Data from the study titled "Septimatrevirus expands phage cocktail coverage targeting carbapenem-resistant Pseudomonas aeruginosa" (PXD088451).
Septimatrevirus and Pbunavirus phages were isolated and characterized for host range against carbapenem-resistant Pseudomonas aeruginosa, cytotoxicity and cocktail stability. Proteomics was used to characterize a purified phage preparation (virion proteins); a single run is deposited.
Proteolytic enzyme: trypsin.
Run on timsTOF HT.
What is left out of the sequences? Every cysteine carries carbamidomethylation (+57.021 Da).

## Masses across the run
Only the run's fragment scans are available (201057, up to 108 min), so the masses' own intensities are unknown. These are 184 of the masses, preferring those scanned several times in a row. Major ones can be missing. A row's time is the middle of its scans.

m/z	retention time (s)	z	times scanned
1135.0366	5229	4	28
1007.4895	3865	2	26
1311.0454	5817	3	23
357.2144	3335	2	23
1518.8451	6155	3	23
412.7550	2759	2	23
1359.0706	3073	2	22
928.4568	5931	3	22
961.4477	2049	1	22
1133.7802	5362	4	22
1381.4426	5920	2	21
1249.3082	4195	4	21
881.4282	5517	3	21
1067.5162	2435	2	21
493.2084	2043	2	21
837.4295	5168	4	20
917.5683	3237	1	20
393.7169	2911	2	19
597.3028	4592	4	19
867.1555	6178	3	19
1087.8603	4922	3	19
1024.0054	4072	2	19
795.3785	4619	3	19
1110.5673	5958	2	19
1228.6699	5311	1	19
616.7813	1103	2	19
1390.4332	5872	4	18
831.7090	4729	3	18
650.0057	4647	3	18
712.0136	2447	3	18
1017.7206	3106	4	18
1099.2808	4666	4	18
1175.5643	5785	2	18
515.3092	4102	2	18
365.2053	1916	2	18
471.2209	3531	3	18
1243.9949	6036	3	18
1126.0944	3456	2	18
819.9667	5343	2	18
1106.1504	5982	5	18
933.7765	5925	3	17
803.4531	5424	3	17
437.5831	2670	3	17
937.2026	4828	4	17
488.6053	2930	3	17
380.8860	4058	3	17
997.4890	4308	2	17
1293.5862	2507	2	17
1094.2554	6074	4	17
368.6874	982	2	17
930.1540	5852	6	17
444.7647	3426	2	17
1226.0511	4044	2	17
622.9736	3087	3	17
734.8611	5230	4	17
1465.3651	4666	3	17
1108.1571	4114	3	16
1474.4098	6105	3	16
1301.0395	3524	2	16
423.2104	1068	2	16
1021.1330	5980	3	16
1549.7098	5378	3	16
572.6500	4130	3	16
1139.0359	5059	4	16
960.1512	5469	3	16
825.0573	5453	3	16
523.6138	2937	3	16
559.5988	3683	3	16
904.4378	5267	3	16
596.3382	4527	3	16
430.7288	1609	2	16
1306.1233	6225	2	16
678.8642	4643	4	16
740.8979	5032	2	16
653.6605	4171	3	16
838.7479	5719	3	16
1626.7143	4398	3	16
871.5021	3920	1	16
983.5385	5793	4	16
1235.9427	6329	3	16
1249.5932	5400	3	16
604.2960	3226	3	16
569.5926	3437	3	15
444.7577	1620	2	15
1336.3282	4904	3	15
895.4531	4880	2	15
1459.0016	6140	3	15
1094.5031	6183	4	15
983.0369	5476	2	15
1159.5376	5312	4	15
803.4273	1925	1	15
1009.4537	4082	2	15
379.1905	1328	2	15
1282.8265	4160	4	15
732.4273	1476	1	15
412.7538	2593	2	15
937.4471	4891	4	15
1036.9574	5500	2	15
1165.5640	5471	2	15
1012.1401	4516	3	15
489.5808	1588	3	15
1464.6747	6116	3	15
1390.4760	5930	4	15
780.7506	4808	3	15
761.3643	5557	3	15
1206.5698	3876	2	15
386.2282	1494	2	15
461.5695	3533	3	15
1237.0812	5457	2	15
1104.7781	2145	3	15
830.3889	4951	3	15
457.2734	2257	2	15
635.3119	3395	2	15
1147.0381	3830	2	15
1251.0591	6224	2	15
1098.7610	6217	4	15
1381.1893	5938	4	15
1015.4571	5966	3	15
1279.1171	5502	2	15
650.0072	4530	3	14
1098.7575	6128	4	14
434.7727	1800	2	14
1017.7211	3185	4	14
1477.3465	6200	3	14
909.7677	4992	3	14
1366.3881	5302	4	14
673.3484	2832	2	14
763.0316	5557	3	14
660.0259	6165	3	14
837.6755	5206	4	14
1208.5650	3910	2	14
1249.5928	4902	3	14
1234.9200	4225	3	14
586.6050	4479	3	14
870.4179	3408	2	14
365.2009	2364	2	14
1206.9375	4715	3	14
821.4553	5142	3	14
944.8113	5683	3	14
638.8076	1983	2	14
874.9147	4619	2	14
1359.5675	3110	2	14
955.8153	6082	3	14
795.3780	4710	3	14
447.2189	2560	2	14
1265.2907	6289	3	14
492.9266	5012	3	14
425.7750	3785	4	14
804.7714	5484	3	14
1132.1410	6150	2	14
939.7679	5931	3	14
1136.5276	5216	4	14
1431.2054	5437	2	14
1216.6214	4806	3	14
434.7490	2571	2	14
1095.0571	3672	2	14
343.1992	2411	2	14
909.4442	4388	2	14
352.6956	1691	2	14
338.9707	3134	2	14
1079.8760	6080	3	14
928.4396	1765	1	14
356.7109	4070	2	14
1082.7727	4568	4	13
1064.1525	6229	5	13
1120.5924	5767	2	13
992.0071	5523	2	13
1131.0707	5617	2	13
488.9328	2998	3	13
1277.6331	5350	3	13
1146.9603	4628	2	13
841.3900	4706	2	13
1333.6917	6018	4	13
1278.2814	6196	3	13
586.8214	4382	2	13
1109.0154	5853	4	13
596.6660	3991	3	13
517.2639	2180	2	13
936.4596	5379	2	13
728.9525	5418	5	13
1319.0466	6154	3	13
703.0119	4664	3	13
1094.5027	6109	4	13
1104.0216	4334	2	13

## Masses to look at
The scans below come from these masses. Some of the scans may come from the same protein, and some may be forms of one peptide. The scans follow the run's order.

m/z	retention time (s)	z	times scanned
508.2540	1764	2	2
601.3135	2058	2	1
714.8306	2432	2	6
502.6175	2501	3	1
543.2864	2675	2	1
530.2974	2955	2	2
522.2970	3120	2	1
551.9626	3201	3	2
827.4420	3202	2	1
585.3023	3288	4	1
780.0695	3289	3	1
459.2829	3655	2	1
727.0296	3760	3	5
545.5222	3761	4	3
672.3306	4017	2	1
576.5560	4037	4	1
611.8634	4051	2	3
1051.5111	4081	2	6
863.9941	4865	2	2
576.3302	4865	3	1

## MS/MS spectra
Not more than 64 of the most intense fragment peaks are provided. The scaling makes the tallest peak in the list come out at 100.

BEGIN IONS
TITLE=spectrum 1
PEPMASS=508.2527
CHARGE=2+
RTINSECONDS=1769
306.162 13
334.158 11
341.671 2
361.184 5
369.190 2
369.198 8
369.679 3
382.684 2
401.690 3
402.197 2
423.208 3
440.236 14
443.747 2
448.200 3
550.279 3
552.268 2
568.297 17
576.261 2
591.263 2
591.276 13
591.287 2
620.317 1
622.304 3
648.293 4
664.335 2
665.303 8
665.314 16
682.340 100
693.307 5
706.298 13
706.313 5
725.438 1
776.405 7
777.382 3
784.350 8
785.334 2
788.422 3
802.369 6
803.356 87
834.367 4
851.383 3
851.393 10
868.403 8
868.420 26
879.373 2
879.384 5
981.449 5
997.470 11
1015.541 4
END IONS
Peak labels: {"369.198": "y3 +GHR", "440.236": "y4 +A", "568.297": "y5 +Q", "682.340": "y6 +N", "341.671": "y6++", "868.420": "y7 +W", "334.158": "b2 +FW", "448.200": "b3 +N", "576.261": "b4 +Q", "423.208": "y4-NH3", "665.314": "y6-NH3", "851.393": "y7-NH3", "306.162": "a2"}
Shortlist: {"FWNQAGHR": 0.90}

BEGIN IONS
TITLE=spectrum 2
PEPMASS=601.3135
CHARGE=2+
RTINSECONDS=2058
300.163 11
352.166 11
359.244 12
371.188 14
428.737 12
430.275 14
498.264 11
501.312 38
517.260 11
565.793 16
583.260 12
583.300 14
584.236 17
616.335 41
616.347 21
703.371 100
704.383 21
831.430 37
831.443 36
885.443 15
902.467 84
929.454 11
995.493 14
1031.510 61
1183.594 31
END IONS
Peak labels: {"430.275": "y4", "501.312": "y5 +A", "616.335": "y6 +D", "703.371": "y7 +S", "831.430": "y8 +Q", "902.467": "y9 +A", "1031.510": "y10 +E", "565.793": "y11++ +V", "371.188": "b4", "300.163": "y6-NH3++", "885.443": "y9-NH3"}
Shortlist: {"AVEAQSDAALAR": 0.99}

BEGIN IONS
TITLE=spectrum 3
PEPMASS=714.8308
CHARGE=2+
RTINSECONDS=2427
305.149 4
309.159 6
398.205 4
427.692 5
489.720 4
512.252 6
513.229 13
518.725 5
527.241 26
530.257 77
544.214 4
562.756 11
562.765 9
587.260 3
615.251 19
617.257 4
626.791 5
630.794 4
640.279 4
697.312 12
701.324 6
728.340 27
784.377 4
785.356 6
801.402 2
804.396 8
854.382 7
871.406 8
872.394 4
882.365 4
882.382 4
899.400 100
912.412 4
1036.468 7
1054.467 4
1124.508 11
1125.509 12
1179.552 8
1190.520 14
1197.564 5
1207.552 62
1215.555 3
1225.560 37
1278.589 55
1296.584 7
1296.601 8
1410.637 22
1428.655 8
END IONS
Peak labels: {"305.149": "y3 +TAN", "530.257": "y6 +PGA", "701.324": "y8 +GN", "544.214": "b4", "615.251": "b5 +A", "728.340": "b6 +L", "785.356": "b7 +G", "899.400": "b8 +N", "527.241": "b10++ +PG", "1124.508": "b11 +A", "562.756": "b11++", "1225.560": "b12 +T", "1296.601": "b13 +A", "512.252": "y6-H2O", "513.229": "y6-NH3", "882.382": "b8-NH3", "489.720": "b9-H2O++", "518.725": "b10-NH3++", "1207.552": "b12-H2O", "1278.589": "b13-H2O", "587.260": "a5", "871.406": "a8", "1197.564": "a12", "1428.655": "precursor", "398.205": "internal-PGATA", "1125.509": "b11 isotope"}
Shortlist: {"DYQHALGNPGATAN": 0.99}

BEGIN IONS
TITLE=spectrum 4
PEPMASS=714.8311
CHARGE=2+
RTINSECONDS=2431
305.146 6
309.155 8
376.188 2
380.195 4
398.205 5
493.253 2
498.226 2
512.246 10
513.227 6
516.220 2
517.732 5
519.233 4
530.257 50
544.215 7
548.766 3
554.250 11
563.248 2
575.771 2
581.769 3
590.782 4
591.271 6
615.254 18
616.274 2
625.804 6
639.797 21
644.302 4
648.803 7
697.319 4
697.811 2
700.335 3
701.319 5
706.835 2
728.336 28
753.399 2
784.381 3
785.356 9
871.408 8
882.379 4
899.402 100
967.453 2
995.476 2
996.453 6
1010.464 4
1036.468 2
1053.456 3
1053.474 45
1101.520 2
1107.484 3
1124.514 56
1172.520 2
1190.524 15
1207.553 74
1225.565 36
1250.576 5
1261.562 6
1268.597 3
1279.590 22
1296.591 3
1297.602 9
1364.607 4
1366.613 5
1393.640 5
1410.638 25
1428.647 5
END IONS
Same precursor as scan 3 and at about the same time. The peaks in common include scan 3's b7, b8, b11, b12, b13, y3, y6 and y8.
Peak labels: {"305.146": "y3 +TAN", "530.257": "y6 +PGA", "644.302": "y7 +N", "701.319": "y8 +G", "544.215": "b4", "615.254": "b5 +A", "728.336": "b6 +L", "785.356": "b7 +G", "899.402": "b8 +N", "996.453": "b9 +P", "1053.474": "b10 +G", "1124.514": "b11 +A", "1225.565": "b12 +T", "1296.591": "b13 +A", "648.803": "b13++", "512.246": "y6-H2O", "513.227": "y6-NH3", "882.379": "b8-NH3", "1107.484": "b11-NH3", "554.250": "b11-NH3++", "1207.553": "b12-H2O", "639.797": "b13-H2O++", "516.220": "a4", "871.408": "a8", "1268.597": "a13", "1428.647": "precursor", "398.205": "internal-PGATA"}
Shortlist: {"DYQHALGNPGATAN": 0.99}

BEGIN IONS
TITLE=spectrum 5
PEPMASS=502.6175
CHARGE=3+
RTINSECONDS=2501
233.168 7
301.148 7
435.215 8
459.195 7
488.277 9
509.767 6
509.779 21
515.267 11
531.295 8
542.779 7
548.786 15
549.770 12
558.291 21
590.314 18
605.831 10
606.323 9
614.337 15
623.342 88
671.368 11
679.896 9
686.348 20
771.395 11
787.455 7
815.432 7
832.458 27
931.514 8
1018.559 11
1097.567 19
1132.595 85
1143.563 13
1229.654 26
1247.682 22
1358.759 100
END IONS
Peak labels: {"590.314": "y5", "832.458": "y7 +NK", "931.514": "y8 +V", "1018.559": "y9 +S", "509.779": "y9++", "1132.595": "y10 +N", "623.342": "y11++ +L", "1358.759": "y12 +L", "679.896": "y12++", "815.432": "y7-NH3", "614.337": "y11-H2O++", "558.291": "b5-NH3", "771.395": "b7-NH3", "1143.563": "b10-NH3", "671.368": "b12-H2O++", "233.168": "a2", "301.148": "internal-NSV"}
Shortlist: {"FLLNSVNKDEAKK": 0.99}

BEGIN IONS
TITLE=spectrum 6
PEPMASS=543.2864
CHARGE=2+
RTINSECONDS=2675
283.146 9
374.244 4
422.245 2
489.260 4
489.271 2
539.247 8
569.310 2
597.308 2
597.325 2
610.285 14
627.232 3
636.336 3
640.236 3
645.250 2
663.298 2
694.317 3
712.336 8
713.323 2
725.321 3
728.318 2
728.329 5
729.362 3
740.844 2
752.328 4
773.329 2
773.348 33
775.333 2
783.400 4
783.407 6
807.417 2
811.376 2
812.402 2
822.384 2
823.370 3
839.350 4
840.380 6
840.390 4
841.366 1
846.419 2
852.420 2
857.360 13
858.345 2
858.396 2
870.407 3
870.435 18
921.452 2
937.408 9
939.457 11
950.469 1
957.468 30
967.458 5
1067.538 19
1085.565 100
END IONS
Peak labels: {"374.244": "y3 +QVK", "489.271": "y4 +D", "636.336": "y5 +F", "783.400": "y6 +F", "870.435": "y7 +S", "957.468": "y8 +S", "597.308": "b5", "712.336": "b6 +D", "840.390": "b7 +Q", "939.457": "b8 +V", "852.420": "y7-H2O", "694.317": "b6-H2O", "822.384": "b7-H2O", "823.370": "b7-NH3", "921.452": "b8-H2O", "569.310": "a5", "1085.565": "precursor"}
Shortlist: {"KSSFFDQVK": 0.99}

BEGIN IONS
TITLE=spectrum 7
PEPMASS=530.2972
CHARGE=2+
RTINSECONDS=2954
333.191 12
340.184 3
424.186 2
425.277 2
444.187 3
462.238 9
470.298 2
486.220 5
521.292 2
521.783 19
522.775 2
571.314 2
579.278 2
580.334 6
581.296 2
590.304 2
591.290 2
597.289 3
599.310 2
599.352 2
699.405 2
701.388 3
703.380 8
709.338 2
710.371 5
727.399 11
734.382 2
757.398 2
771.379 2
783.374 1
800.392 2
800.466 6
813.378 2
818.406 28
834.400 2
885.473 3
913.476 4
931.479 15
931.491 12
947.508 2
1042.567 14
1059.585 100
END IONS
Peak labels: {"333.191": "y2 +WK", "462.238": "y3 +E", "703.380": "y5 +IQ", "818.406": "y6 +D", "931.491": "y7 +L", "470.298": "b4", "727.399": "b6 +QE", "913.476": "b7 +W", "800.392": "y6-H2O", "340.184": "b3-NH3", "710.371": "b6-NH3", "699.405": "a6", "521.292": "precursor-H2O++", "521.783": "precursor-NH3++", "1059.585": "precursor", "444.187": "internal-QEW", "486.220": "internal-DIQE"}
Shortlist: {"KLDIQEWK": 0.99}

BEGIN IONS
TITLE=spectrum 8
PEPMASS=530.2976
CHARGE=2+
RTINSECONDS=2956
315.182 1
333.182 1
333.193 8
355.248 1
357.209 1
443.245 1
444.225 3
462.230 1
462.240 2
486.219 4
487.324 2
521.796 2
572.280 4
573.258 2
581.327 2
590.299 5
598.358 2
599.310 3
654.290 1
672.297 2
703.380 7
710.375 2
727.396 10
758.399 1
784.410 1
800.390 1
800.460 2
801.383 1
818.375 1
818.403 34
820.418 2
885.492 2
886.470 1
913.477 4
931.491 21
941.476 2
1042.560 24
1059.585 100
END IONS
Same precursor as scan 7 and at about the same time. Recurring here: scan 7's b6, b7, y2, y3, y5, y6 and y7.
Peak labels: {"333.193": "y2 +WK", "462.230": "y3 +E", "590.299": "y4 +Q", "703.380": "y5 +I", "818.403": "y6 +D", "931.491": "y7 +L", "357.209": "b3 +KLD", "598.358": "b5 +IQ", "727.396": "b6 +E", "913.477": "b7 +W", "315.182": "y2-H2O", "444.225": "y3-H2O", "572.280": "y4-H2O", "573.258": "y4-NH3", "800.390": "y6-H2O", "801.383": "y6-NH3", "581.327": "b5-NH3", "710.375": "b6-NH3", "1059.585": "precursor", "486.219": "internal-DIQE"}
Shortlist: {"KLDIQEWK": 0.99}

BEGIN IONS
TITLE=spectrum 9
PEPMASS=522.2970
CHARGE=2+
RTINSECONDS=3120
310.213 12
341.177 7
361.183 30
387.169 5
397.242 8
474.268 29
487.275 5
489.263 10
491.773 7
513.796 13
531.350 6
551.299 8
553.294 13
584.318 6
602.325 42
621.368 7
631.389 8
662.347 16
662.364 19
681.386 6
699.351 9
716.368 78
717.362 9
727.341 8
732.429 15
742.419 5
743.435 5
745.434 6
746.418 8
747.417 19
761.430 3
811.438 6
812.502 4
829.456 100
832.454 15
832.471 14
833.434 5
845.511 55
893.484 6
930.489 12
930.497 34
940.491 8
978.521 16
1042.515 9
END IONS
Peak labels: {"361.183": "y3 +GER", "474.268": "y4 +L", "602.325": "y5 +Q", "716.368": "y6 +N", "829.456": "y7 +L", "930.497": "y8 +T", "584.318": "y5-H2O", "811.438": "y7-H2O", "310.213": "b3-H2O", "553.294": "b5-NH3"}
Shortlist: {"LTLNQLGER": 0.99}

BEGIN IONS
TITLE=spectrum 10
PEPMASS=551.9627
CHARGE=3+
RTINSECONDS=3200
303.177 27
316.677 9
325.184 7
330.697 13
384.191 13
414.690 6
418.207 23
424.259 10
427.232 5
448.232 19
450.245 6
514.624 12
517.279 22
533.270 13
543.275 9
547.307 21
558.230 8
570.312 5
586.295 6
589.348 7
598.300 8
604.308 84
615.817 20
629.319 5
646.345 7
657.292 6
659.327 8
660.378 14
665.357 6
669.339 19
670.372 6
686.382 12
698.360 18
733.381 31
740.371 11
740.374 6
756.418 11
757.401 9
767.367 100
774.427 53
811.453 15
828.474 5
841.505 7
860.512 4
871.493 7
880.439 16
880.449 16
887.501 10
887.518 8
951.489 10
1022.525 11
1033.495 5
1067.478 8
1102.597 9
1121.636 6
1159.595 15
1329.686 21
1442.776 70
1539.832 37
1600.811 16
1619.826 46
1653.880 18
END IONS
Peak labels: {"303.177": "y2 +QR", "418.207": "y3 +D", "517.279": "y4 +V", "604.308": "y5 +S", "767.367": "y6 +Y", "384.191": "y6++", "880.449": "y7 +I", "951.489": "y8 +A", "1022.525": "y9 +A", "1159.595": "y10 +H", "615.817": "y11++ +A", "1329.686": "y12 +V", "665.357": "y12++", "1442.776": "y13 +L", "1539.832": "y14 +P", "325.184": "b3 +NPL", "424.259": "b4 +V", "316.677": "b6++ +AH", "774.427": "b8 +AA", "887.518": "b9 +I", "740.374": "b14++", "586.295": "y5-H2O", "756.418": "b8-H2O", "757.401": "b8-NH3", "1653.880": "precursor", "589.348": "internal-PLVAHA"}
Shortlist: {"NPLVAHAAIYSVDQR": 0.99}

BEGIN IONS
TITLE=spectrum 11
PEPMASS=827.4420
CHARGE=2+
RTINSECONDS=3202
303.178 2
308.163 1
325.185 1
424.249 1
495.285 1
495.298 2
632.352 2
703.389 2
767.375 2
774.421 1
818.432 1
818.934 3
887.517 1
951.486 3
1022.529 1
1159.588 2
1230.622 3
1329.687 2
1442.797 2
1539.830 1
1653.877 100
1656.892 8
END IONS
Same neutral mass as scan 10, at another charge and at about the same time. Recurring here: scan 10's y2, y6, y8, y9, y10, y12, y13 and y14.
Peak labels: {"303.178": "y2 +QR", "767.375": "y6", "951.486": "y8 +AI", "1022.529": "y9 +A", "1159.588": "y10 +H", "1230.622": "y11 +A", "1329.687": "y12 +V", "1442.797": "y13 +L", "1539.830": "y14 +P", "325.185": "b3 +NPL", "424.249": "b4 +V", "495.298": "b5 +A", "632.352": "b6 +H", "703.389": "b7 +A", "774.421": "b8 +A", "887.517": "b9 +I", "308.163": "b3-NH3", "818.432": "precursor-H2O++", "818.934": "precursor-NH3++", "1653.877": "precursor"}
Shortlist: {"NPLVAHAAIYSVDQR": 0.99}

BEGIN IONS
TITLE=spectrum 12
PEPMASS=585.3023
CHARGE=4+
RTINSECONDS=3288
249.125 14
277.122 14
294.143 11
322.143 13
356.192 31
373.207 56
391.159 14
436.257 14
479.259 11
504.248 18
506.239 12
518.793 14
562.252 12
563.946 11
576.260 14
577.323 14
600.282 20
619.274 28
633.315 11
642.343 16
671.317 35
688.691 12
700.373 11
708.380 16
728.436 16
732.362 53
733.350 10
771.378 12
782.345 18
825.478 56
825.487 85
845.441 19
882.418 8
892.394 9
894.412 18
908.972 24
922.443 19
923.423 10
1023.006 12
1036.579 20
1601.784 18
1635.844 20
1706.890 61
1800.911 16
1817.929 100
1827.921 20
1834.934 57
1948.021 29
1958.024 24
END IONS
Peak labels: {"373.207": "y3 +PEK", "728.436": "y6 +NLK", "825.487": "y7 +P", "1036.579": "y9 +PN", "518.793": "y9++", "708.380": "y12++ +HIE", "1635.844": "y14 +GY", "1706.890": "y15 +A", "1834.934": "y16 +Q", "1948.021": "y17 +L", "277.122": "b2 +FE", "391.159": "b3 +N", "504.248": "b4 +L", "923.423": "b8", "845.441": "y15-NH3++", "1817.929": "y16-NH3", "908.972": "y16-H2O++", "1023.006": "b18-H2O++", "249.125": "a2", "356.192": "internal-NLQ"}
Shortlist: {"FENLQAGYHIEPNPNLKPEK": 0.99}

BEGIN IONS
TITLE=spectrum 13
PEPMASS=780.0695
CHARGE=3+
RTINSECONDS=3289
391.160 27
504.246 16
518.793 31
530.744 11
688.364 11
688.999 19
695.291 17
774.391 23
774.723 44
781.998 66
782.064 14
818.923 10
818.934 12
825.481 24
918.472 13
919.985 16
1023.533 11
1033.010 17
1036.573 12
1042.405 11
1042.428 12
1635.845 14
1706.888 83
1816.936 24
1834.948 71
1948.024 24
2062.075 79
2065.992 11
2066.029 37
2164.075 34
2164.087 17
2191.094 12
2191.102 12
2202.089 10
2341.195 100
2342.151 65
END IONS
Same neutral mass as scan 12, in a different charge state and at about the same time. Recurring here: scan 12's b4, y7, y9, y9++, y14, y15, y16 and y17.
Peak labels: {"825.481": "y7", "1036.573": "y9 +PN", "518.793": "y9++", "1635.845": "y14", "1706.888": "y15 +A", "1834.948": "y16 +Q", "1948.024": "y17 +L", "2062.075": "y18 +N", "2191.102": "y19 +E", "391.160": "b3 +FEN", "504.246": "b4 +L", "530.744": "b9++", "1816.936": "y16-H2O", "774.391": "precursor-NH3+++", "774.723": "precursor-NH3+++ isotope"}
Shortlist: {"FENLQAGYHIEPNPNLKPEK": 0.90}

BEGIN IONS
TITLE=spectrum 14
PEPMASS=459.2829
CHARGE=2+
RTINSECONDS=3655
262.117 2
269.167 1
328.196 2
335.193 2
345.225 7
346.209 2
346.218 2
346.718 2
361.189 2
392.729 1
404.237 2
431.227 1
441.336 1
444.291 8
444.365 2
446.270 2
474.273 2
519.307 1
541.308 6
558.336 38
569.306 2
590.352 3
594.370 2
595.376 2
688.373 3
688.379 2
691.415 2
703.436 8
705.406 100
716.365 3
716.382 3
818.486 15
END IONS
Peak labels: {"345.225": "y3 +VAR", "444.291": "y4 +V", "558.336": "y5 +N", "705.406": "y6 +F", "818.486": "y7 +L", "474.273": "b4", "328.196": "y3-NH3", "541.308": "y5-NH3", "688.379": "y6-NH3", "262.117": "internal-FN", "361.189": "internal-FNV"}
Shortlist: {"VLFNVVAR": 0.99}

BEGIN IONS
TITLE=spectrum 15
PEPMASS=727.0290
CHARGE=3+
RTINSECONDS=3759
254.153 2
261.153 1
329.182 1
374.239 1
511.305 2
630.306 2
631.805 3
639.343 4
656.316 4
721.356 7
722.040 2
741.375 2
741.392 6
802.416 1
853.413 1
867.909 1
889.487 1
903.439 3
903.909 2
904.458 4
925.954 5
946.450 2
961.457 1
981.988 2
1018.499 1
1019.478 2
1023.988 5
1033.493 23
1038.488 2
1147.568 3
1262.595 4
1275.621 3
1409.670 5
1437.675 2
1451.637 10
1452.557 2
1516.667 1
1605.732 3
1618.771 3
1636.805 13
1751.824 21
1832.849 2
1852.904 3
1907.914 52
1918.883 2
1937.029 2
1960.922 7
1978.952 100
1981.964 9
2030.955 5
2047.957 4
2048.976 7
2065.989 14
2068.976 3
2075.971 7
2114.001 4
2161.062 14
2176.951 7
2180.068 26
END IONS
Peak labels: {"261.153": "y2 +NK", "374.239": "y3 +L", "511.305": "y4 +H", "741.392": "y6 +TE", "904.458": "y7 +Y", "1019.478": "y8 +D", "1147.568": "y9 +K", "1262.595": "y10 +D", "631.805": "y10++", "1409.670": "y11 +F", "1636.805": "y13 +NL", "1751.824": "y14 +D", "925.954": "y15++ +V", "1907.914": "y16 +G", "1978.952": "y17 +A", "2065.989": "y18 +S", "1033.493": "y18++", "329.182": "b4", "1275.621": "b12", "903.439": "b16++", "1918.883": "b17 +L", "1618.771": "y13-H2O", "867.909": "y14-NH3++", "1832.849": "y15-H2O", "1960.922": "y17-H2O", "2047.957": "y18-H2O", "2048.976": "y18-NH3", "254.153": "b3-H2O", "721.356": "precursor-NH3+++"}
Shortlist: {"LSAGVDNLFDKDYTEHLNK": 0.99}

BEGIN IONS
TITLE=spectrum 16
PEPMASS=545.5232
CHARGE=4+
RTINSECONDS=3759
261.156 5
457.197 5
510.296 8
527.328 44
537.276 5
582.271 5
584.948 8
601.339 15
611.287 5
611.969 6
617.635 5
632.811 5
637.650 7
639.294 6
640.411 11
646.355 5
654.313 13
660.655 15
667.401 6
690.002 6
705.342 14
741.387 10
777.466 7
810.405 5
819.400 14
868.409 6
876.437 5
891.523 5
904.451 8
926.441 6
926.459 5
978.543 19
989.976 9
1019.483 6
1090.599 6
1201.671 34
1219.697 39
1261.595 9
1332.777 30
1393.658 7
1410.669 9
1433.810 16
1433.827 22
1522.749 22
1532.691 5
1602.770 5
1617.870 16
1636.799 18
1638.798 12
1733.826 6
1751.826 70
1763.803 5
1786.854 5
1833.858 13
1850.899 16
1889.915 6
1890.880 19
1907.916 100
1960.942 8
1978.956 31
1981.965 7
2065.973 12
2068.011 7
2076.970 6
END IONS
The same neutral mass as scan 15, at another charge and at about the same time. Recurring here: scan 15's y6, y7, y8, y13, y14, y16, y17 and y18.
Peak labels: {"261.156": "y2 +NK", "741.387": "y6", "904.451": "y7 +Y", "1019.483": "y8 +D", "705.342": "y11++ +FDK", "1522.749": "y12 +L", "1636.799": "y13 +N", "1751.826": "y14 +D", "1850.899": "y15 +V", "617.635": "y15+++", "1907.916": "y16 +G", "1978.956": "y17 +A", "989.976": "y17++", "2065.973": "y18 +S", "1733.826": "y14-H2O", "1833.858": "y15-NH3", "1889.915": "y16-H2O", "1890.880": "y16-NH3", "1960.942": "y17-H2O"}
Shortlist: {"LSAGVDNLFDKDYTEHLNK": 0.99}
Probable second peptide in the scan: SDTLQISNHLPLAAR [z=3] - y5 527.328, y6 640.411, y8 891.523, y9 978.543, y11 1219.697, y12 1332.777, y13 1433.827

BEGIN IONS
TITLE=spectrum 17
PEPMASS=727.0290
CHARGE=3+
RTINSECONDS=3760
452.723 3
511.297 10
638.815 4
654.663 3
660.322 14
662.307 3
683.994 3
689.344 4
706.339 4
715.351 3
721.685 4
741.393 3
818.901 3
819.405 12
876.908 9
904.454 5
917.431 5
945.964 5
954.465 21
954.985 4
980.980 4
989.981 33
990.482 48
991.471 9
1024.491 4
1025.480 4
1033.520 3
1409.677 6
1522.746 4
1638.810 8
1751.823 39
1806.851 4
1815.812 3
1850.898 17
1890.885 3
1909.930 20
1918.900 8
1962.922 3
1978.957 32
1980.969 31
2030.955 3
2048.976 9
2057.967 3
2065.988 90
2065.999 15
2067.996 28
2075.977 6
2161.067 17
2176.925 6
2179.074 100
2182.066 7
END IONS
Same precursor as scan 15 and at about the same time. Shared peaks include that scan's b17, y4, y6, y7, y11, y14, y17 and y18.
Peak labels: {"511.297": "y4", "741.393": "y6 +TE", "904.454": "y7 +Y", "452.723": "y7++", "1409.677": "y11", "1522.746": "y12 +L", "818.901": "y13++ +N", "1751.823": "y14 +D", "1850.898": "y15 +V", "954.465": "y16++ +G", "1978.957": "y17 +A", "989.981": "y17++", "660.322": "y17+++", "2065.988": "y18 +S", "1918.900": "b17", "917.431": "y15-NH3++", "1890.885": "y16-NH3", "945.964": "y16-NH3++", "980.980": "y17-H2O++", "2048.976": "y18-NH3", "1024.491": "y18-H2O++", "2179.074": "precursor", "990.482": "y17++ isotope"}
Shortlist: {"LSAGVDNLFDKDYTEHLNK": 0.99}

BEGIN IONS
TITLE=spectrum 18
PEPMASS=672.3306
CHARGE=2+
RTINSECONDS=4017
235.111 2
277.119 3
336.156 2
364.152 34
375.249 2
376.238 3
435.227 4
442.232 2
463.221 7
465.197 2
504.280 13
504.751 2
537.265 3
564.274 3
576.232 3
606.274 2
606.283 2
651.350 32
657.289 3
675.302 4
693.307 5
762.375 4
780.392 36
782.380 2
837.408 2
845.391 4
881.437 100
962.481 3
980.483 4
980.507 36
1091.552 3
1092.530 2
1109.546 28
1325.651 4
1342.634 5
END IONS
Peak labels: {"504.280": "y4", "651.350": "y5 +F", "780.392": "y6 +E", "881.437": "y7 +T", "980.507": "y8 +V", "1109.546": "y9 +E", "235.111": "b2 +SF", "364.152": "b3 +E", "463.221": "b4 +V", "564.274": "b5 +T", "693.307": "b6 +E", "762.375": "y6-H2O", "1091.552": "y9-H2O", "1092.530": "y9-NH3", "675.302": "b6-H2O", "336.156": "a3", "435.227": "a4", "277.119": "internal-FE"}
Shortlist: {"SFEVTEFEVTR": 0.99}

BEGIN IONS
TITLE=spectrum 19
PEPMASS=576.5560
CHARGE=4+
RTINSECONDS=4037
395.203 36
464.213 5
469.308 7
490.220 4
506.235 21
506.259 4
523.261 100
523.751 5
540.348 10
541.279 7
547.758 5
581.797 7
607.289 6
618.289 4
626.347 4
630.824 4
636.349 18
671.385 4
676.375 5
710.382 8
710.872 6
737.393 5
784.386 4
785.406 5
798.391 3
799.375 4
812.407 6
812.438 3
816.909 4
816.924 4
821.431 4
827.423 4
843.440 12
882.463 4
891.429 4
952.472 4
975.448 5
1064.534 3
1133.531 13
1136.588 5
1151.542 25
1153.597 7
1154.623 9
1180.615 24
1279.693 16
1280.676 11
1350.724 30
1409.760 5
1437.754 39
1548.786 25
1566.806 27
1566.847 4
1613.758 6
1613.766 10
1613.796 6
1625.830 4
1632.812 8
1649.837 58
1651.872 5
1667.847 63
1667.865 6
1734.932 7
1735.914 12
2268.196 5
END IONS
Peak labels: {"395.203": "y3 +GYR", "523.261": "y4 +Q", "636.349": "y5 +I", "737.393": "y6 +T", "630.824": "y11++", "1632.812": "y15", "816.909": "y15++", "469.308": "b4", "540.348": "b5 +A", "671.385": "b6 +M", "843.440": "b8 +GD", "1180.615": "b11 +VTH", "1279.693": "b12 +V", "1350.724": "b13 +A", "1437.754": "b14 +S", "1566.806": "b15 +E", "1667.847": "b16 +T", "506.235": "y4-NH3", "581.797": "b11-H2O++", "710.382": "b14-H2O++", "710.872": "b14-NH3++", "1548.786": "b15-H2O", "1649.837": "b16-H2O", "882.463": "b17-NH3++", "1409.760": "a14"}
Shortlist: {"KIQVAMGDVTHVASETIQGYR": 0.99}

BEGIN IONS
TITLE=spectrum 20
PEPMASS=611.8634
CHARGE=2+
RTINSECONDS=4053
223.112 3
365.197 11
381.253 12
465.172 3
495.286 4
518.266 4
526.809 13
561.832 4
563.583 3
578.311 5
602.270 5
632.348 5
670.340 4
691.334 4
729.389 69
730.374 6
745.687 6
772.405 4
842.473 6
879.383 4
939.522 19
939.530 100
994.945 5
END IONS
Peak labels: {"632.348": "y6", "729.389": "y7 +P", "365.197": "y7++", "842.473": "y8 +L", "939.530": "y9 +P", "526.809": "y10++ +L", "381.253": "b4"}
Shortlist: {"VALPLPAGSEIR": 0.90}

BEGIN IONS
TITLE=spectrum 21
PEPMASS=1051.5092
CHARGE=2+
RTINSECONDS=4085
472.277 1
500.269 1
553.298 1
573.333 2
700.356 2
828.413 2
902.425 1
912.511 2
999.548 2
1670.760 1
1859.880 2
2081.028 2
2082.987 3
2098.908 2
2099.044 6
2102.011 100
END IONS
Peak labels: {"1670.760": "y16", "828.413": "b9", "2102.011": "precursor"}
Shortlist: {"LGFGGEPLGDEDSSDPVAALR": 0.35}

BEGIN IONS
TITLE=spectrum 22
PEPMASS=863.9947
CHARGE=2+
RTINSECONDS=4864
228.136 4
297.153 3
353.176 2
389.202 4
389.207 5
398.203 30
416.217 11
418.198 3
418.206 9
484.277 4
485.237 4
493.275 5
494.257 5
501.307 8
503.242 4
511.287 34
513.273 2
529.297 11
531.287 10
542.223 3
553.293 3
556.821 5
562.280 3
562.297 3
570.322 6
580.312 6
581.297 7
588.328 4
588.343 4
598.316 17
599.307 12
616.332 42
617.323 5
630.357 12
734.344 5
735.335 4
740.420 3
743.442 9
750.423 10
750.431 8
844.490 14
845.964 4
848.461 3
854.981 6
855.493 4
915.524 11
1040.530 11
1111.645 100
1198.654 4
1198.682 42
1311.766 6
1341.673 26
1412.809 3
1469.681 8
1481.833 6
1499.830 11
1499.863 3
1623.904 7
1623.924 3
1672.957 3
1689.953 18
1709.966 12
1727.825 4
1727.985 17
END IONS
Peak labels: {"418.206": "y3 +NER", "531.287": "y4 +I", "630.357": "y5 +V", "743.442": "y6 +L", "844.490": "y7 +T", "915.524": "y8 +A", "1111.645": "y10 +PV", "1198.682": "y11 +S", "1311.766": "y12 +L", "1412.809": "y13 +T", "1499.830": "y14 +S", "750.423": "y14++", "228.136": "b2 +NI", "416.217": "b4 +ST", "529.297": "b5 +L", "616.332": "b6 +S", "513.273": "y4-H2O", "1481.833": "y14-H2O", "297.153": "b3-H2O", "398.203": "b4-H2O", "511.287": "b5-H2O", "598.316": "b6-H2O", "599.307": "b6-NH3", "501.307": "a5", "854.981": "precursor-H2O++", "389.202": "internal-STLS"}
Shortlist: {"NISTLSPVATLVINER": 0.99}

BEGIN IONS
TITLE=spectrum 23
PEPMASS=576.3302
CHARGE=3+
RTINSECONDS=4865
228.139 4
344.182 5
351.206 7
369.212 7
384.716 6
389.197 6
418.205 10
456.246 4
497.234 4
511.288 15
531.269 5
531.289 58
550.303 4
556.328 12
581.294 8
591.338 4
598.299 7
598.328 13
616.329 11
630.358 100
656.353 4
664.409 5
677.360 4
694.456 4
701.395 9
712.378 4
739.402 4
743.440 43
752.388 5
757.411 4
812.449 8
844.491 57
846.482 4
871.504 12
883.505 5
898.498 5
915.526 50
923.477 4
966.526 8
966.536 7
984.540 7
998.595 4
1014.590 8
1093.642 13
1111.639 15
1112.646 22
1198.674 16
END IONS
The same neutral mass as scan 22, at another charge and at about the same time. The peaks in common include scan 22's y3, y4, y5, y6, y7, y8, y10 and y11.
Peak labels: {"418.205": "y3 +NER", "531.289": "y4 +I", "630.358": "y5 +V", "743.440": "y6 +L", "844.491": "y7 +T", "915.526": "y8 +A", "1014.590": "y9 +V", "1111.639": "y10 +P", "556.328": "y10++", "1198.674": "y11 +S", "616.329": "b6", "812.449": "b8 +PV", "984.540": "b10 +AT", "898.498": "y8-NH3", "1093.642": "y10-H2O", "591.338": "y11-NH3++", "511.288": "b5-H2O", "598.328": "b6-H2O", "966.526": "b10-H2O", "369.212": "internal-PVAT", "456.246": "internal-VINE"}
Shortlist: {"NISTLSPVATLVINER": 0.99}

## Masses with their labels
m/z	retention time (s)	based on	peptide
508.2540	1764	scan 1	FWNQAGHR
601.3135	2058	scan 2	AVEAQSDAALAR
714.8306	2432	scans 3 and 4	DYQHALGNPGATAN
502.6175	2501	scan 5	FLLNSVNKDEAKK
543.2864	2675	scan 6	KSSFFDQVK
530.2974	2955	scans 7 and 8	KLDIQEWK
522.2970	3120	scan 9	LTLNQLGER
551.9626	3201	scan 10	NPLVAHAAIYSVDQR
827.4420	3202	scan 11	NPLVAHAAIYSVDQR
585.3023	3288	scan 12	FENLQAGYHIEPNPNLKPEK
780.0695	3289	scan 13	FENLQAGYHIEPNPNLKPEK
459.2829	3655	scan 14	VLFNVVAR
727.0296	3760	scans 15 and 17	LSAGVDNLFDKDYTEHLNK
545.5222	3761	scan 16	LSAGVDNLFDKDYTEHLNK
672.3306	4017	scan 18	SFEVTEFEVTR
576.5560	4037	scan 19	KIQVAMGDVTHVASETIQGYR
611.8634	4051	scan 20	VALPLPAGSEIR
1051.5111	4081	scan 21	LGFGGEPLGDEDSSDPVAALR (only a guess)
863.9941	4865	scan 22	NISTLSPVATLVINER
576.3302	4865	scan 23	NISTLSPVATLVINER